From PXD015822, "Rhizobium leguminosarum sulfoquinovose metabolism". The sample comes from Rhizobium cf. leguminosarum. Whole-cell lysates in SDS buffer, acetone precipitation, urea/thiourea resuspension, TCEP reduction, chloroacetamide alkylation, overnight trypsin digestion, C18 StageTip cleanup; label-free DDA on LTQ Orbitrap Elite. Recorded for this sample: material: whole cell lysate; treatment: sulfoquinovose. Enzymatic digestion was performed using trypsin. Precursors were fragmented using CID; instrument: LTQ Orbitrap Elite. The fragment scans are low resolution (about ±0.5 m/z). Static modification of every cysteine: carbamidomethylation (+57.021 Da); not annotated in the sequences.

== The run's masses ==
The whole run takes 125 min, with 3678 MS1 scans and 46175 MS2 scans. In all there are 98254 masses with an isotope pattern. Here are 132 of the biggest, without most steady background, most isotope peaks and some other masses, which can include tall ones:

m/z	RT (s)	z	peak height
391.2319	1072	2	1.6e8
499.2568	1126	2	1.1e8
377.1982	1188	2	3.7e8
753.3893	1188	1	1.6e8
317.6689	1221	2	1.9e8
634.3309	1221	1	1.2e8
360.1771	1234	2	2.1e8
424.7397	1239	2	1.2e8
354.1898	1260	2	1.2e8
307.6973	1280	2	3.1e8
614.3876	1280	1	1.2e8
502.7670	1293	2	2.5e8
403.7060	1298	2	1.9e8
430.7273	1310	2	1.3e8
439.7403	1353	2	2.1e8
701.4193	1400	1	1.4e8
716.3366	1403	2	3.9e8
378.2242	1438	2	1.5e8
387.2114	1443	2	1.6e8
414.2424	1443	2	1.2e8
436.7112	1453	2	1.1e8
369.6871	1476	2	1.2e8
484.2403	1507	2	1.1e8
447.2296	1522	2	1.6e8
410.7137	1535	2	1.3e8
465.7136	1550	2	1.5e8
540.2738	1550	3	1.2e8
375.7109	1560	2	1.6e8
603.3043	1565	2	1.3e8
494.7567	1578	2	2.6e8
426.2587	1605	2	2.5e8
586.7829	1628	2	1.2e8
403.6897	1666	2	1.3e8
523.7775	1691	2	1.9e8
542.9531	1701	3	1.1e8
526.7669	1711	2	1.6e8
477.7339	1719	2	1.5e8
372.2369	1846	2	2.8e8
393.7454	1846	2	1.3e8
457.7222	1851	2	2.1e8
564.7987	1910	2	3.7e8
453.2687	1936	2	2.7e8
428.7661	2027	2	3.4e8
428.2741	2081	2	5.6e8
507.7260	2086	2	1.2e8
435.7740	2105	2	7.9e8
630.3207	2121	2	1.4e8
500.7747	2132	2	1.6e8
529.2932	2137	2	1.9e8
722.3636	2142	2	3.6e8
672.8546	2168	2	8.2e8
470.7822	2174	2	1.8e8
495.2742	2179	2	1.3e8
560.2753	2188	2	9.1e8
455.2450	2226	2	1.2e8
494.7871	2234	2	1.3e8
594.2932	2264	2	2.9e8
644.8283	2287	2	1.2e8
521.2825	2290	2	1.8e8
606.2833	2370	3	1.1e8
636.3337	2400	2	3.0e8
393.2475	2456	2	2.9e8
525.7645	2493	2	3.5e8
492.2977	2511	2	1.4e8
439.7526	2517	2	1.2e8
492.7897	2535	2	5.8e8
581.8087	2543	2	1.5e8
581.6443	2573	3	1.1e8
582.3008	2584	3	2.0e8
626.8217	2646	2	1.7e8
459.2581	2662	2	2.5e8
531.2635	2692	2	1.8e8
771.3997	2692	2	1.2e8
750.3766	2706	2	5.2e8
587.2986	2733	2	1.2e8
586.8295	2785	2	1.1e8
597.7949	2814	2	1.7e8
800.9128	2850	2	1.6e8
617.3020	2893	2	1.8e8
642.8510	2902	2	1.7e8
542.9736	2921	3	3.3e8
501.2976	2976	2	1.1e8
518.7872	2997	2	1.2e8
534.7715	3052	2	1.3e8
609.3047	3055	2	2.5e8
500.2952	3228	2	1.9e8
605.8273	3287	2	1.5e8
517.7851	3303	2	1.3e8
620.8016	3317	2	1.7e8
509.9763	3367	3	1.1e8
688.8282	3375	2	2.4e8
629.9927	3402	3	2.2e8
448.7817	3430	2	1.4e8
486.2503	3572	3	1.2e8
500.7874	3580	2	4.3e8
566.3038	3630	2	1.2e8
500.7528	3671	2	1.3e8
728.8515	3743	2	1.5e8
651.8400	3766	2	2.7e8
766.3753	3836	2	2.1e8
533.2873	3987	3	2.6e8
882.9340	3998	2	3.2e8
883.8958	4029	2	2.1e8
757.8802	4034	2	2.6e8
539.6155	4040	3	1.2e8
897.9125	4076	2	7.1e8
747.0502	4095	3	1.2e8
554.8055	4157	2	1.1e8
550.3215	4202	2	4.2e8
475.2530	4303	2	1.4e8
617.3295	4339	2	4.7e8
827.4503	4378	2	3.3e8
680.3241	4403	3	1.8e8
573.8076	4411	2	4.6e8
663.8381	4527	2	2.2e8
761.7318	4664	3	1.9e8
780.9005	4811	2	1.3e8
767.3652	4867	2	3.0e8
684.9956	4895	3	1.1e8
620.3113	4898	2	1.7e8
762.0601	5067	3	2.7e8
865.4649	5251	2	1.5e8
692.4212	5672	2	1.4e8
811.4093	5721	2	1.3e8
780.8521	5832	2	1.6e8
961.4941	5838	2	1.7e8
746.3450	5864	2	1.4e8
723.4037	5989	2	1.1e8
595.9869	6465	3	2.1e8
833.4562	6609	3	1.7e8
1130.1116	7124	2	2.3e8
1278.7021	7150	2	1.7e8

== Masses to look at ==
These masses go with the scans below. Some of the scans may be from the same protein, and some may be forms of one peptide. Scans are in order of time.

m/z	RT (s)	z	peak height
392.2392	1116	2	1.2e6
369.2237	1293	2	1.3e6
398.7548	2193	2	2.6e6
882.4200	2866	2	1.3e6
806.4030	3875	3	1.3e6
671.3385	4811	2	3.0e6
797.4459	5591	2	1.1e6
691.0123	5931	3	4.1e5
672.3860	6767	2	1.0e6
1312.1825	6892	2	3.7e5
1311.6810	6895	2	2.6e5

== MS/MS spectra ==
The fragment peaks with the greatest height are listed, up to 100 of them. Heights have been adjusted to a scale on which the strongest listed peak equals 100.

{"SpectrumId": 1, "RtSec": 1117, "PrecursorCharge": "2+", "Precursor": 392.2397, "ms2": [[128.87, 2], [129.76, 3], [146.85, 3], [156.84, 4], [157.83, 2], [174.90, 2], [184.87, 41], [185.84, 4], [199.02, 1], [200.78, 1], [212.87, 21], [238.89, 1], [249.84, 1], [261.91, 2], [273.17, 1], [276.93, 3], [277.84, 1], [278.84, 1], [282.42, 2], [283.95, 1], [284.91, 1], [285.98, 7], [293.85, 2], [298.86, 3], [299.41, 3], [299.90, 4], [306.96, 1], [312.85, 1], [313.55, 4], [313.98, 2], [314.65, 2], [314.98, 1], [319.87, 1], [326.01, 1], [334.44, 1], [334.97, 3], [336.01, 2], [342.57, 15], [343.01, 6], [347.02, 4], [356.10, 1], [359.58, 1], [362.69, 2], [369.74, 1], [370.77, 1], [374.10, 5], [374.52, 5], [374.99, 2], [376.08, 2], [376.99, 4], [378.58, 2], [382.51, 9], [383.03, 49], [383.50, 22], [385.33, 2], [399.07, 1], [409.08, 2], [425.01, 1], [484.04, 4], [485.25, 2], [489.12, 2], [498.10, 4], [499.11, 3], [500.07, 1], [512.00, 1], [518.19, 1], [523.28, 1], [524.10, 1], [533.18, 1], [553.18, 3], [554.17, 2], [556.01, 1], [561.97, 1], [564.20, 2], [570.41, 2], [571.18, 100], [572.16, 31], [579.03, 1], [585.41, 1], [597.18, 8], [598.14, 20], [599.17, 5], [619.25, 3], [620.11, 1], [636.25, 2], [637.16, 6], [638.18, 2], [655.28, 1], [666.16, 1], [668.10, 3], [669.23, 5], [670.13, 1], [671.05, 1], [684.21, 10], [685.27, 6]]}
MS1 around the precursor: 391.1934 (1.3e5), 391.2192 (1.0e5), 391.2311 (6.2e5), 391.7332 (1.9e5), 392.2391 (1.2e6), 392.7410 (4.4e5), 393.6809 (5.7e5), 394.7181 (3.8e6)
Top candidate: VLSHSLK (prob. 75%); or other (prob. 25%)
Annotation: y5 571.18 | p-H2O++ 383.03 | a2 184.87 | y5 isotope 572.16 | b2 212.87 | y6++ 342.57 | y6 684.21 | y5++ 285.98 | b6 637.16 | y6 isotope 685.27 | y3 347.02 | y4 484.04 | y5-H2O 553.18 | b6-H2O 619.25 | y1 146.85 | a4 409.08 | b6 isotope 638.18 | b6-H2O isotope 620.11

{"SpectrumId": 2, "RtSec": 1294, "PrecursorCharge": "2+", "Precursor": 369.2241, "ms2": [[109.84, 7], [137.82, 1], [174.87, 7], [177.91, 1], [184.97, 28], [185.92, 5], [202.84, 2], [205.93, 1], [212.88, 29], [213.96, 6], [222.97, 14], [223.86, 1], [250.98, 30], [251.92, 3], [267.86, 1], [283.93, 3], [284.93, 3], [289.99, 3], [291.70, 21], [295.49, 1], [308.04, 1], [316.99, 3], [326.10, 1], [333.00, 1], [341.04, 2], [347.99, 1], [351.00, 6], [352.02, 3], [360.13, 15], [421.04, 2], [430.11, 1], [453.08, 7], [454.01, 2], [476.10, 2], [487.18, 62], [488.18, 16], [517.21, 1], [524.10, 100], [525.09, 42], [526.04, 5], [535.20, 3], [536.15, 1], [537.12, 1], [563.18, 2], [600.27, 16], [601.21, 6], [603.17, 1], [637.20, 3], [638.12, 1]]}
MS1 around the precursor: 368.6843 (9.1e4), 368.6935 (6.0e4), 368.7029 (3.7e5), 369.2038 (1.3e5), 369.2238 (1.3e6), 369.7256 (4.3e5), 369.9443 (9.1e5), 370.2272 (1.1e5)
Top candidate: HLGLAAR (prob. 98%)
Annotation: y5 487.18 | b2 250.98 | y6 600.27 | y5 isotope 488.18 | p-H2O++ 360.13 | a2 222.97 | y1 174.87 | y6 isotope 601.21 | a6 535.20 | b3-H2O 289.99 | y3 316.99 | b4 421.04 | b6 563.18

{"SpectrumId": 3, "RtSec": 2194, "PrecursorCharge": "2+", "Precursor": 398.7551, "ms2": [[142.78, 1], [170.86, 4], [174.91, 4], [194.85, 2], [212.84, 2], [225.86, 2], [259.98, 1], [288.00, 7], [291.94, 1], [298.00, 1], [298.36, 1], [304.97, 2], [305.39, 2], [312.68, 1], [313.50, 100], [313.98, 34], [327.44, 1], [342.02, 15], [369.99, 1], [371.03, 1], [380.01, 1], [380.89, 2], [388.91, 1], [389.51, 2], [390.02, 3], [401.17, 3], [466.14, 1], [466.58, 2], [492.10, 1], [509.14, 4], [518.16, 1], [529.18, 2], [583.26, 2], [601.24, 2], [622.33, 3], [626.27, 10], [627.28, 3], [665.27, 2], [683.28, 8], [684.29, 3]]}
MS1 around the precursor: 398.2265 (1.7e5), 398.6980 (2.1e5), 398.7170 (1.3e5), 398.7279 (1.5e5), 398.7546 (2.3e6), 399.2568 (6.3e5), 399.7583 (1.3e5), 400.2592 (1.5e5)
Top candidate: LGPQIIR (prob. 99%)
Annotation: y5++ 313.50 | y6++ 342.02 | y5 626.27 | y6 683.28 | y2 288.00 | y1 174.91 | b5 509.14 | b2 170.86 | y6 isotope 684.29 | y3 401.17 | b6 622.33 | y5 isotope 627.28 | y4 529.18 | y6-H2O 665.27 | p-H2O++ 389.51

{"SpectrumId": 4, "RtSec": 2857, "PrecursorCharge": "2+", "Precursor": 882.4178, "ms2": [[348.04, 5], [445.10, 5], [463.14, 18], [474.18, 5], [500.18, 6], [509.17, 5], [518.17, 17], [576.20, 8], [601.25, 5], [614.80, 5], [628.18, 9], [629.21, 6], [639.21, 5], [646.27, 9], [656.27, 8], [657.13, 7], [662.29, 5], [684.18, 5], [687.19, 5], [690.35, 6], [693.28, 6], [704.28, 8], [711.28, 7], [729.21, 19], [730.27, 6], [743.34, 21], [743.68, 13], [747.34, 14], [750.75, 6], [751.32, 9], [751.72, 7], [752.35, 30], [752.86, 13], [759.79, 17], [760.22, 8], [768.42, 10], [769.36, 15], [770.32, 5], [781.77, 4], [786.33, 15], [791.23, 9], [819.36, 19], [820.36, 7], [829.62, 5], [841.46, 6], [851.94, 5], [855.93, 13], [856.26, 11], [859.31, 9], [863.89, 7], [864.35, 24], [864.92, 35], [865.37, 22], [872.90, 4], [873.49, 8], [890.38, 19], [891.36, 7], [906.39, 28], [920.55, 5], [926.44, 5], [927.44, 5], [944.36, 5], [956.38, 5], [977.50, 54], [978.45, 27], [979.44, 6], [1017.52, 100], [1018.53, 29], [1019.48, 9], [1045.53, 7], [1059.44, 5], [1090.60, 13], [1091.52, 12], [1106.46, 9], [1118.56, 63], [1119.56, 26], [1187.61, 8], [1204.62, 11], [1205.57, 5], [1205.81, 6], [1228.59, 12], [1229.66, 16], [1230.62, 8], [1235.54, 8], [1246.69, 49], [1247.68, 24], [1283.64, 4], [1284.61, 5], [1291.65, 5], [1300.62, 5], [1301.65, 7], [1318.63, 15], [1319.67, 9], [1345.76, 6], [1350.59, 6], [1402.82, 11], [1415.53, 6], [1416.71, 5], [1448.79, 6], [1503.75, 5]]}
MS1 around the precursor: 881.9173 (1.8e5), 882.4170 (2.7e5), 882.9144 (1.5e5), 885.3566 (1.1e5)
Top candidate: METGVQTPEETLETAK (prob. 99%)
Annotation: y9 1017.52 | y10 1118.56 | y11 1246.69 | y14++ 752.35 | y9 isotope 1018.53 | y10 isotope 1119.56 | y11 isotope 1247.68 | b5 518.17 | b7 747.34 | y11-H2O 1228.59 | y13 1402.82 | b6-H2O 628.18 | b6 646.27 | p-H2O++ 873.49 | b5-H2O 500.18 | y12 1345.76 | y6 662.29 | y14 1503.75 | b9-NH3 956.38 | y8 920.55

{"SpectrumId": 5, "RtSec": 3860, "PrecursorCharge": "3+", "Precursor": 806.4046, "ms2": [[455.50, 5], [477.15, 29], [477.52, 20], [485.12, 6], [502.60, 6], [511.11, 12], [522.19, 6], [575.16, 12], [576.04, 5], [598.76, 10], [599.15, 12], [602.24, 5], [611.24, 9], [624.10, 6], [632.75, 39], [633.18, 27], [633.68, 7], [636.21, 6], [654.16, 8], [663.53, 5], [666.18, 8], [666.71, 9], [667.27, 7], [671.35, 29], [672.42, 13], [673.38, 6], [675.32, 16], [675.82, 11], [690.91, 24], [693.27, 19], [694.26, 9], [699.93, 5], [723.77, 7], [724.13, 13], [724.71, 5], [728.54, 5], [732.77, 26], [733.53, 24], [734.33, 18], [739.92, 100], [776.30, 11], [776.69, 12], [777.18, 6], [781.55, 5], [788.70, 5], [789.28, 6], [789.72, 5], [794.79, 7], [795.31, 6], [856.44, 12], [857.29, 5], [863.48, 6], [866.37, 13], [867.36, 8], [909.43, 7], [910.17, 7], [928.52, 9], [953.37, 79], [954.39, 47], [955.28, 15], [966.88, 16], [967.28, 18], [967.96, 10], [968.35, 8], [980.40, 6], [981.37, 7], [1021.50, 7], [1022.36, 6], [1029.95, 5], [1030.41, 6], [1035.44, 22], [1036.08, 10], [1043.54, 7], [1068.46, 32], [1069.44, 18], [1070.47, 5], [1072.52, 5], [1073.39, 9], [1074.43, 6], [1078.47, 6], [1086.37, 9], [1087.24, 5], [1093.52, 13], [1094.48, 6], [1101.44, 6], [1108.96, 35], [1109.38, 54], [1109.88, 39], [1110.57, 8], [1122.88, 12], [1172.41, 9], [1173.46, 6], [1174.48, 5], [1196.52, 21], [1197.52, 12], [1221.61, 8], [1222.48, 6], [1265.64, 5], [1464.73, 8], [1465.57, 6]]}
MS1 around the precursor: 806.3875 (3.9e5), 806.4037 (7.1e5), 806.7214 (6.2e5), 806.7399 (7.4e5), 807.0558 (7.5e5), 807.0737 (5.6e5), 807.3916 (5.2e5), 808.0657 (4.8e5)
Top candidate: VTPANHFVNLQQDPYGNYLAR (prob. 99%)
Annotation: y19+++ 739.92 | y8 953.37 | y19++ 1109.38 | y8 isotope 954.39 | y9 1068.46 | y8++ 477.15 | b13++ 732.77 | y10 1196.52 | y6 693.27 | y9 isotope 1069.44 | b10 1093.52 | b8 866.37 | y10 isotope 1197.52 | y13++ 776.69 | y10++ 599.15 | y7 856.44 | b12++ 675.82 | b19++ 1086.37 | b11++ 611.24 | y6 isotope 694.26 | b13 1464.73 | b8 isotope 867.36 | b11 1221.61 | b11 isotope 1222.48 | y4 522.19 | b10 isotope 1094.48 | b13 isotope 1465.57 | b9 980.40 | y5 636.21 | b18++ 1029.95 | b14++ 781.55 | y7 isotope 857.29

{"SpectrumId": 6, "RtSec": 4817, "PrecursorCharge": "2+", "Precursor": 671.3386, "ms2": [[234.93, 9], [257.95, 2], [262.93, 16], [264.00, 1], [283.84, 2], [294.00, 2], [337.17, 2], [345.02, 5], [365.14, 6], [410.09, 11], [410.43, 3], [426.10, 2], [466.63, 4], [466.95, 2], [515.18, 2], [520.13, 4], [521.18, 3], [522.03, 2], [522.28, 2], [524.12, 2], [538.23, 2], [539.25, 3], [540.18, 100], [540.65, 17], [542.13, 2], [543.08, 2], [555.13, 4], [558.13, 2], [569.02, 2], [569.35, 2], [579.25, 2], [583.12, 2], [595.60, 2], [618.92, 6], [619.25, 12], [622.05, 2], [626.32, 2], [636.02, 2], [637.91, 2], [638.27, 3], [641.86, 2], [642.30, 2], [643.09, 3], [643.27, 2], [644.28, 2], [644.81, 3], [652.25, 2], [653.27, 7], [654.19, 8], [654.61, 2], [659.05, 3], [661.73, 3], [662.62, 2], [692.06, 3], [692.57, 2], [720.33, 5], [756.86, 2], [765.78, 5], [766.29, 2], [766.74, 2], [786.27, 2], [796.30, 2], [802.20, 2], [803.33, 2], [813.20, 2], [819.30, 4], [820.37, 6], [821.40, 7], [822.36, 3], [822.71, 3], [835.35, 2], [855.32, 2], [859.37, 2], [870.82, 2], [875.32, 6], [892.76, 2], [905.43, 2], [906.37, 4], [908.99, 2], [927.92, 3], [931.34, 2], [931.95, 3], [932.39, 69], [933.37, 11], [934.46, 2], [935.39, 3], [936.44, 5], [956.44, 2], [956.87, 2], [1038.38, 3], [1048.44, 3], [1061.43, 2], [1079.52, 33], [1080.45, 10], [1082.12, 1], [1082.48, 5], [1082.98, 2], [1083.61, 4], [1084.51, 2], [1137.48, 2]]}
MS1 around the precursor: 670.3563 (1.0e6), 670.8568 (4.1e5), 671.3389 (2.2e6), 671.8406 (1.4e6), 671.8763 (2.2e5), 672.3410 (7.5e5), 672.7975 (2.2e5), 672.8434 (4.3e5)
Top candidate: YVFPDPVTEFK (prob. 95%)
Annotation: y9++ 540.18 | y8 932.39 | y9 1079.52 | b2 262.93 | y8 isotope 933.37 | b3 410.09 | y9 isotope 1080.45 | a2 234.93 | y6 720.33 | y8++ 466.63 | b9 1048.44 | y7 835.35

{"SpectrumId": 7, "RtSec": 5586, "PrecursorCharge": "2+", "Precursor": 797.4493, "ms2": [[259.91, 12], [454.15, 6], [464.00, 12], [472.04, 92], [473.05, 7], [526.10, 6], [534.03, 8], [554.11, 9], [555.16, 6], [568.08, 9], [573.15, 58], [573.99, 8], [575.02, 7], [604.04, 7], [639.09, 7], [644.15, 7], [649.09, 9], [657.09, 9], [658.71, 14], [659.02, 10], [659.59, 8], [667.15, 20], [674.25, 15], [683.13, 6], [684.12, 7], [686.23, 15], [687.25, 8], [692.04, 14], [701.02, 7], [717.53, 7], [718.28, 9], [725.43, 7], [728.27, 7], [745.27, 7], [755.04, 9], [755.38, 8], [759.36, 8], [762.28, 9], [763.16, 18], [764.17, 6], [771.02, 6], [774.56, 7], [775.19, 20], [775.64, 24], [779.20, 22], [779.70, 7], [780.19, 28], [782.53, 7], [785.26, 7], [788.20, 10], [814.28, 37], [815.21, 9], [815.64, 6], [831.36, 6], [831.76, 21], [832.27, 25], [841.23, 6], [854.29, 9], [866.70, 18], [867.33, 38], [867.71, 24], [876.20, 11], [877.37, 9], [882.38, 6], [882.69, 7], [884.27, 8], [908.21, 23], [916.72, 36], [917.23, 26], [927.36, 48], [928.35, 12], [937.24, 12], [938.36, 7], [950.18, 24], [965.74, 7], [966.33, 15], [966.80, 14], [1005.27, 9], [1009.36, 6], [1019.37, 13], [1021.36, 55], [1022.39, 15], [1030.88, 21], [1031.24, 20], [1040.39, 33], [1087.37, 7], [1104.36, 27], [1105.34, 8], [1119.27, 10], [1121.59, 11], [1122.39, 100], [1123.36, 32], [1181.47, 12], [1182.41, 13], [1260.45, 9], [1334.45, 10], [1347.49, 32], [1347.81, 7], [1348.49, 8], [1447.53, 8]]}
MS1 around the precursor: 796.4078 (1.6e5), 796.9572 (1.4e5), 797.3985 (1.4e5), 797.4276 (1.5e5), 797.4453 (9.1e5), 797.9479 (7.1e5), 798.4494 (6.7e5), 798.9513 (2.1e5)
Top candidate: FVSGYLIQLTPDLK (prob. 99%)
Annotation: b10 1122.39 | y4 472.04 | y5 573.15 | b9 1021.36 | y8 927.36 | y7 814.28 | y9 1040.39 | y12 1347.49 | b10 isotope 1123.36 | b7 780.19 | b10-H2O 1104.36 | b8 908.21 | b6 667.15 | y12++ 674.25 | y6 686.23 | y2 259.91 | y8 isotope 928.35 | y8++ 464.00 | p-H2O++ 788.20 | b12 1334.45 | b5 554.11 | b6-H2O 649.09 | y7 isotope 815.21 | b7-H2O 762.28 | y11 1260.45 | y5 isotope 573.99 | b13 1447.53 | y6 isotope 687.25 | a6 639.09 | y4 isotope 473.05 | y4-H2O 454.15 | a5 526.10

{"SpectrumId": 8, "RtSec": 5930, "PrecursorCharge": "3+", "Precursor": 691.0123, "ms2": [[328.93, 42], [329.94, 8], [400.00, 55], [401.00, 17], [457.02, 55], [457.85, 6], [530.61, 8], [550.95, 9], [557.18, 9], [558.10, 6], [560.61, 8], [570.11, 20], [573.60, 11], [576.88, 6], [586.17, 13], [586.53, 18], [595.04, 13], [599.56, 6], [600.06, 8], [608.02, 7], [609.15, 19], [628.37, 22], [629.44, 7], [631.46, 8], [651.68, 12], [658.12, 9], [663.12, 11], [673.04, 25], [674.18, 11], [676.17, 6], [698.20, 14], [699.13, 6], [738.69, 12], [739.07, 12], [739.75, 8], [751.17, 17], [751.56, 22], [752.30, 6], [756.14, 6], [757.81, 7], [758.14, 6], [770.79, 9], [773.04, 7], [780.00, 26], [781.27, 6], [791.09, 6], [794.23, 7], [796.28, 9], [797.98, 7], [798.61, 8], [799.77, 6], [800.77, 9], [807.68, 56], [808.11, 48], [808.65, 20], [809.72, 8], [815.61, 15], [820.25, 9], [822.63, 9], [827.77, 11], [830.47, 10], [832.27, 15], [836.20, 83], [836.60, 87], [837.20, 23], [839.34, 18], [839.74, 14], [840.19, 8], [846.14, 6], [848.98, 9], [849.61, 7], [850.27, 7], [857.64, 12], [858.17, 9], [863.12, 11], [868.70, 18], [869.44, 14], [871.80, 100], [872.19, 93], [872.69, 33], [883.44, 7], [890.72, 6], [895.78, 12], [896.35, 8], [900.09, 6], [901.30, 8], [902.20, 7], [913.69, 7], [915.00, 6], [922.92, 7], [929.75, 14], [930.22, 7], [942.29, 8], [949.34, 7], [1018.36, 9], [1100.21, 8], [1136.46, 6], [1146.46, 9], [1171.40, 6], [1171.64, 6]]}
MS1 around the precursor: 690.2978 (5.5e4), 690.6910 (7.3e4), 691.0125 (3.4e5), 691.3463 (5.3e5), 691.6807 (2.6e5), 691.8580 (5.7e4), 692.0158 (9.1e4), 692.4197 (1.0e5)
Top candidate: HDSLYELEIAMAQIGAPGR (prob. 90%)
Annotation: b16++ 871.80 | b15++ 836.60 | b14++ 807.68 | y4 400.00 | y5 457.02 | y3 328.93 | b13++ 751.56 | y6 570.11 | b10++ 586.53 | y4 isotope 401.00 | y7 698.20 | b11++ 651.68 | b7 858.17 | b9++ 550.95 | b9 1100.21 | b10 1171.40 | y5 isotope 457.85 | y7 isotope 699.13

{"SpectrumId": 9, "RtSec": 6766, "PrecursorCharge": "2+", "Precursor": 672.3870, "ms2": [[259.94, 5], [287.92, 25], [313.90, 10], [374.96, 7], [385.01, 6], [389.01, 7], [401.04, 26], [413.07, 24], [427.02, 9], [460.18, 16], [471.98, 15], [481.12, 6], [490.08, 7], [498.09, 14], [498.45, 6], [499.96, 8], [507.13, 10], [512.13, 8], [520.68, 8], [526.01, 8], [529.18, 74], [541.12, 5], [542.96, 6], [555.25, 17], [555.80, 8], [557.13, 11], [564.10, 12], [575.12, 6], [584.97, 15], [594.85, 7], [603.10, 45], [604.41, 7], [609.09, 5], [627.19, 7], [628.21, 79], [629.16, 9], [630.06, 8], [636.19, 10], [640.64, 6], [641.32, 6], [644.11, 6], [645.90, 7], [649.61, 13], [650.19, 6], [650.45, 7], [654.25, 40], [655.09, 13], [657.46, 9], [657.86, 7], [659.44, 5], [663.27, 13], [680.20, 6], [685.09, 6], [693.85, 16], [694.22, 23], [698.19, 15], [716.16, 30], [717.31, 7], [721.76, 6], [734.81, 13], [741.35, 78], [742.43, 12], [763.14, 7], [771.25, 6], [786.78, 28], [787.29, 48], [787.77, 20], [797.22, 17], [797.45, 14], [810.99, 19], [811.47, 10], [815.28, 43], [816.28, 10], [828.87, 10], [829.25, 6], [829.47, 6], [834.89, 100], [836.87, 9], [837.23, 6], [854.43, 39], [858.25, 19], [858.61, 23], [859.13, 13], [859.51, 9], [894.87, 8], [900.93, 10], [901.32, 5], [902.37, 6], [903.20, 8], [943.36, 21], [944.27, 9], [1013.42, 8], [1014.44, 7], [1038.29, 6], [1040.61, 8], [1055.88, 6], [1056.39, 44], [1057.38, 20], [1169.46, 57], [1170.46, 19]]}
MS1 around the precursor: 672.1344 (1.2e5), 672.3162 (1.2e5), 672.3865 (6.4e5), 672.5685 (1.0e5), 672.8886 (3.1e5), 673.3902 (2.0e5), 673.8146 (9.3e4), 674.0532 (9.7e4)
Top candidate: DTSWLLVQILR (prob. 99%)
Annotation: y5 628.21 | y6 741.35 | y4 529.18 | b10 1169.46 | b5 603.10 | b9 1056.39 | b7 815.28 | y7 854.43 | b6 716.16 | y3 401.04 | y2 287.92 | b8 943.36 | b9 isotope 1057.38 | b10 isotope 1170.46 | b7-H2O 797.22 | b6-H2O 698.19 | b4-H2O 471.98 | p-H2O++ 663.27 | y6 isotope 742.43 | b7 isotope 816.28 | b8 isotope 944.27 | y5 isotope 629.16 | y8++ 520.68 | y8 1040.61 | y4-NH3 512.13 | b4 490.08 | b6 isotope 717.31 | a5 575.12

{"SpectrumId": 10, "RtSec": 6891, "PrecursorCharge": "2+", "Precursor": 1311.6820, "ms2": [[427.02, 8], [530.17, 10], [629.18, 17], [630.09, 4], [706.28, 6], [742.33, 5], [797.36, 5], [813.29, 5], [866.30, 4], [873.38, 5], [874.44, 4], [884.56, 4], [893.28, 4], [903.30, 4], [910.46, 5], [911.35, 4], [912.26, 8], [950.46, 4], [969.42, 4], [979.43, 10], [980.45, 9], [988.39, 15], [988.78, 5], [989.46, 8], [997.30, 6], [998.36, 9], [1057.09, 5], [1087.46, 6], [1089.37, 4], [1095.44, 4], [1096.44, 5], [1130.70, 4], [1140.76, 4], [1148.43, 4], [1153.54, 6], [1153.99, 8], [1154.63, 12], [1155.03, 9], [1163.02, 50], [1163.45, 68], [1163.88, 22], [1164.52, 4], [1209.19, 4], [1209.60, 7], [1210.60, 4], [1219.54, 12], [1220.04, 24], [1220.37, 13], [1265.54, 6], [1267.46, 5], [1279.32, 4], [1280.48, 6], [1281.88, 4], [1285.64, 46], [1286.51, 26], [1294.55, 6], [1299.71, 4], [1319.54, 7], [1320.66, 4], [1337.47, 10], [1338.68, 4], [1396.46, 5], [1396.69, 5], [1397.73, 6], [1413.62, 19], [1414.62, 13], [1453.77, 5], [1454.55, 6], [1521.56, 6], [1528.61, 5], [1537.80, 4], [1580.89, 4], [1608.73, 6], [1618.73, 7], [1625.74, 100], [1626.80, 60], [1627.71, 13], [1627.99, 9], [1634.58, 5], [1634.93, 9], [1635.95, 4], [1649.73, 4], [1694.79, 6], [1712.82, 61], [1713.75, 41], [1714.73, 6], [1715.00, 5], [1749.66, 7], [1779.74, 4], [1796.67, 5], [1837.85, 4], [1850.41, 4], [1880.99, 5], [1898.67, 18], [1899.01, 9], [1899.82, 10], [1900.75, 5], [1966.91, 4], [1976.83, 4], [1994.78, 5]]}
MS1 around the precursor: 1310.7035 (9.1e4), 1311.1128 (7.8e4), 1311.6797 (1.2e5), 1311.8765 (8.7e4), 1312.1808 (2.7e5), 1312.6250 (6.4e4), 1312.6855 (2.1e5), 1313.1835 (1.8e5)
Top candidate: ALLPTLDWSPDQPTVDMIVGLNAR (prob. 99%)
Annotation: y15 1625.74 | y21++ 1163.45 | y16 1712.82 | y15 isotope 1626.80 | y12 1285.64 | y16 isotope 1713.75 | y12 isotope 1286.51 | y22++ 1220.04 | y13 1413.62 | y17 1898.67 | y6 629.18 | y9 988.39 | y13 isotope 1414.62 | b12 1337.47 | y5 530.17 | b9-H2O 979.43 | y18-H2O++ 998.36 | b15 1634.93 | y21-H2O++ 1153.99 | b11 1209.60 | b12-H2O 1319.54 | b16 1749.66 | y10 1087.46 | b9 997.30 | y15-NH3 1608.73 | y16-H2O 1694.79 | b7-H2O 706.28 | y8 873.38 | y14 1528.61 | b8 910.46 | y13-NH3 1396.69 | y7 742.33 | y15++ 813.29 | b11 isotope 1210.60 | b15 isotope 1635.95 | y6 isotope 630.09 | y8 isotope 874.44 | a9 969.42 | b18-NH3 1976.83

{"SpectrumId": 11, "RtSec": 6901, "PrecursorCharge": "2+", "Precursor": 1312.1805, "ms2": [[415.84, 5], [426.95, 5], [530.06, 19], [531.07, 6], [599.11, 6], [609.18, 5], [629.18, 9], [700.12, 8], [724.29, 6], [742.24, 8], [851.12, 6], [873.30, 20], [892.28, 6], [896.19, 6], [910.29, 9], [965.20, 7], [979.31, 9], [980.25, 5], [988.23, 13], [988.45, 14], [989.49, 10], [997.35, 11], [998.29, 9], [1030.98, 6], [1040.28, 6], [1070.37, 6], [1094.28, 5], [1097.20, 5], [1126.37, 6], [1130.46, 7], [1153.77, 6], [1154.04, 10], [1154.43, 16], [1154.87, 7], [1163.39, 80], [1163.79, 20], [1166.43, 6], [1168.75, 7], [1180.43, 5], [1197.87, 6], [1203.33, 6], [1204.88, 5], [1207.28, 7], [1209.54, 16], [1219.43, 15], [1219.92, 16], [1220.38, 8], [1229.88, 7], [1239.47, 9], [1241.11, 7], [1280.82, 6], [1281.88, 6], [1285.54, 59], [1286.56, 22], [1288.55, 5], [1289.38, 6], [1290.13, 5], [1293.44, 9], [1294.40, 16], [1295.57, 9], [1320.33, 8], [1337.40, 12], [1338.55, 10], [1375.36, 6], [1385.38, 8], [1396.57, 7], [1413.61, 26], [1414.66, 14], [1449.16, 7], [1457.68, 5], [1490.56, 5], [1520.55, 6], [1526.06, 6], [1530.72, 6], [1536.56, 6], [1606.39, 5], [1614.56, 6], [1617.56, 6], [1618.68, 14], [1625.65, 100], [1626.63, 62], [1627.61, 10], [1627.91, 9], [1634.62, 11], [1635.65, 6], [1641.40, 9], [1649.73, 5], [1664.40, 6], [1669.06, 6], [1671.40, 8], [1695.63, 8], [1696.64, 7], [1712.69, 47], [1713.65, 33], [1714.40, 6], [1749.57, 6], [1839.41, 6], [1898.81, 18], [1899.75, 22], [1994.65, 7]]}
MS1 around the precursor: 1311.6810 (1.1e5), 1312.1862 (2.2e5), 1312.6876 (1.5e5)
Top candidate: ALLPTLDWSPDQPTVDMIVGLNAR with an M+1 precursor (prob. 55%); or ALLPTLDWSPDQ(deam)PTVDMIVGLNAR (prob. 45%)
The 1 Da shift has two readings: isotope or deamidation.
Annotation (top candidate): y15 1625.65 | y21++ 1163.39 | y15 isotope 1626.63 | y12 1285.54 | y16 1712.69 | y16 isotope 1713.65 | y13 1413.61 | y12 isotope 1286.56 | y17 isotope 1899.75 | y8 873.30 | y5 530.06 | y17 1898.81 | y22++ 1219.92 | b11 1209.54 | y9 988.45 | y13 isotope 1414.66 | b12 1337.40 | b15 1634.62 | b9 997.35 | y21-H2O++ 1154.04 | y9 isotope 989.49 | b12 isotope 1338.55 | y6 629.18 | b8 910.29 | b9-H2O 979.31 | y7 742.24 | y16-NH3 1695.63 | y13-NH3 1396.57 | y16-NH3 isotope 1696.64 | b16 1749.57 | b15-NH3 1617.56 | b8-H2O 892.28 | b15 isotope 1635.65 | y5 isotope 531.07 | y10-NH3 1070.37 | b6 609.18 | b10 1094.28 | b9-H2O isotope 980.25

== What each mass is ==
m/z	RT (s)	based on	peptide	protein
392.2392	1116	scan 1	VLSHSLK (uncertain)	Transglutaminase family protein (A0A7Y2R1D3), if the peptide is right
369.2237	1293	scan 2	HLGLAAR	Transglutaminase family protein (A0A7Y2R1D3)
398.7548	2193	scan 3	LGPQIIR	Transglutaminase family protein (A0A7Y2R1D3)
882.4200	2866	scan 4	METGVQTPEETLETAK	Transglutaminase family protein (A0A7Y2R1D3)
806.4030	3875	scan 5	VTPANHFVNLQQDPYGNYLAR	Transglutaminase family protein (A0A7Y2R1D3)
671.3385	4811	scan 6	YVFPDPVTEFK	Transglutaminase family protein (A0A7Y2R1D3)
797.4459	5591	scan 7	FVSGYLIQLTPDLK	Transglutaminase family protein (A0A7Y2R1D3)
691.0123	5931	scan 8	HDSLYELEIAMAQIGAPGR	a variant or close relative of Transglutaminase family protein (A0A7Y2R1D3)
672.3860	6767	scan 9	DTSWLLVQILR	Transglutaminase family protein (A0A7Y2R1D3)
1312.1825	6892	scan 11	ALLPTLDWSPDQPTVDMIVGLNAR with an M+1 precursor (uncertain)	Transglutaminase family protein (A0A7Y2R1D3)
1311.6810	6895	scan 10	ALLPTLDWSPDQPTVDMIVGLNAR	Transglutaminase family protein (A0A7Y2R1D3)

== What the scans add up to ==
- Scans 2, 3, 4, 5, 6, 7, 8, 9, 10 and 11: 9 peptides of Transglutaminase family protein (HLI17_04460, A0A7Y2R1D3, Rhizobium laguerreae) or of its close relatives. Scan 1 may belong here too.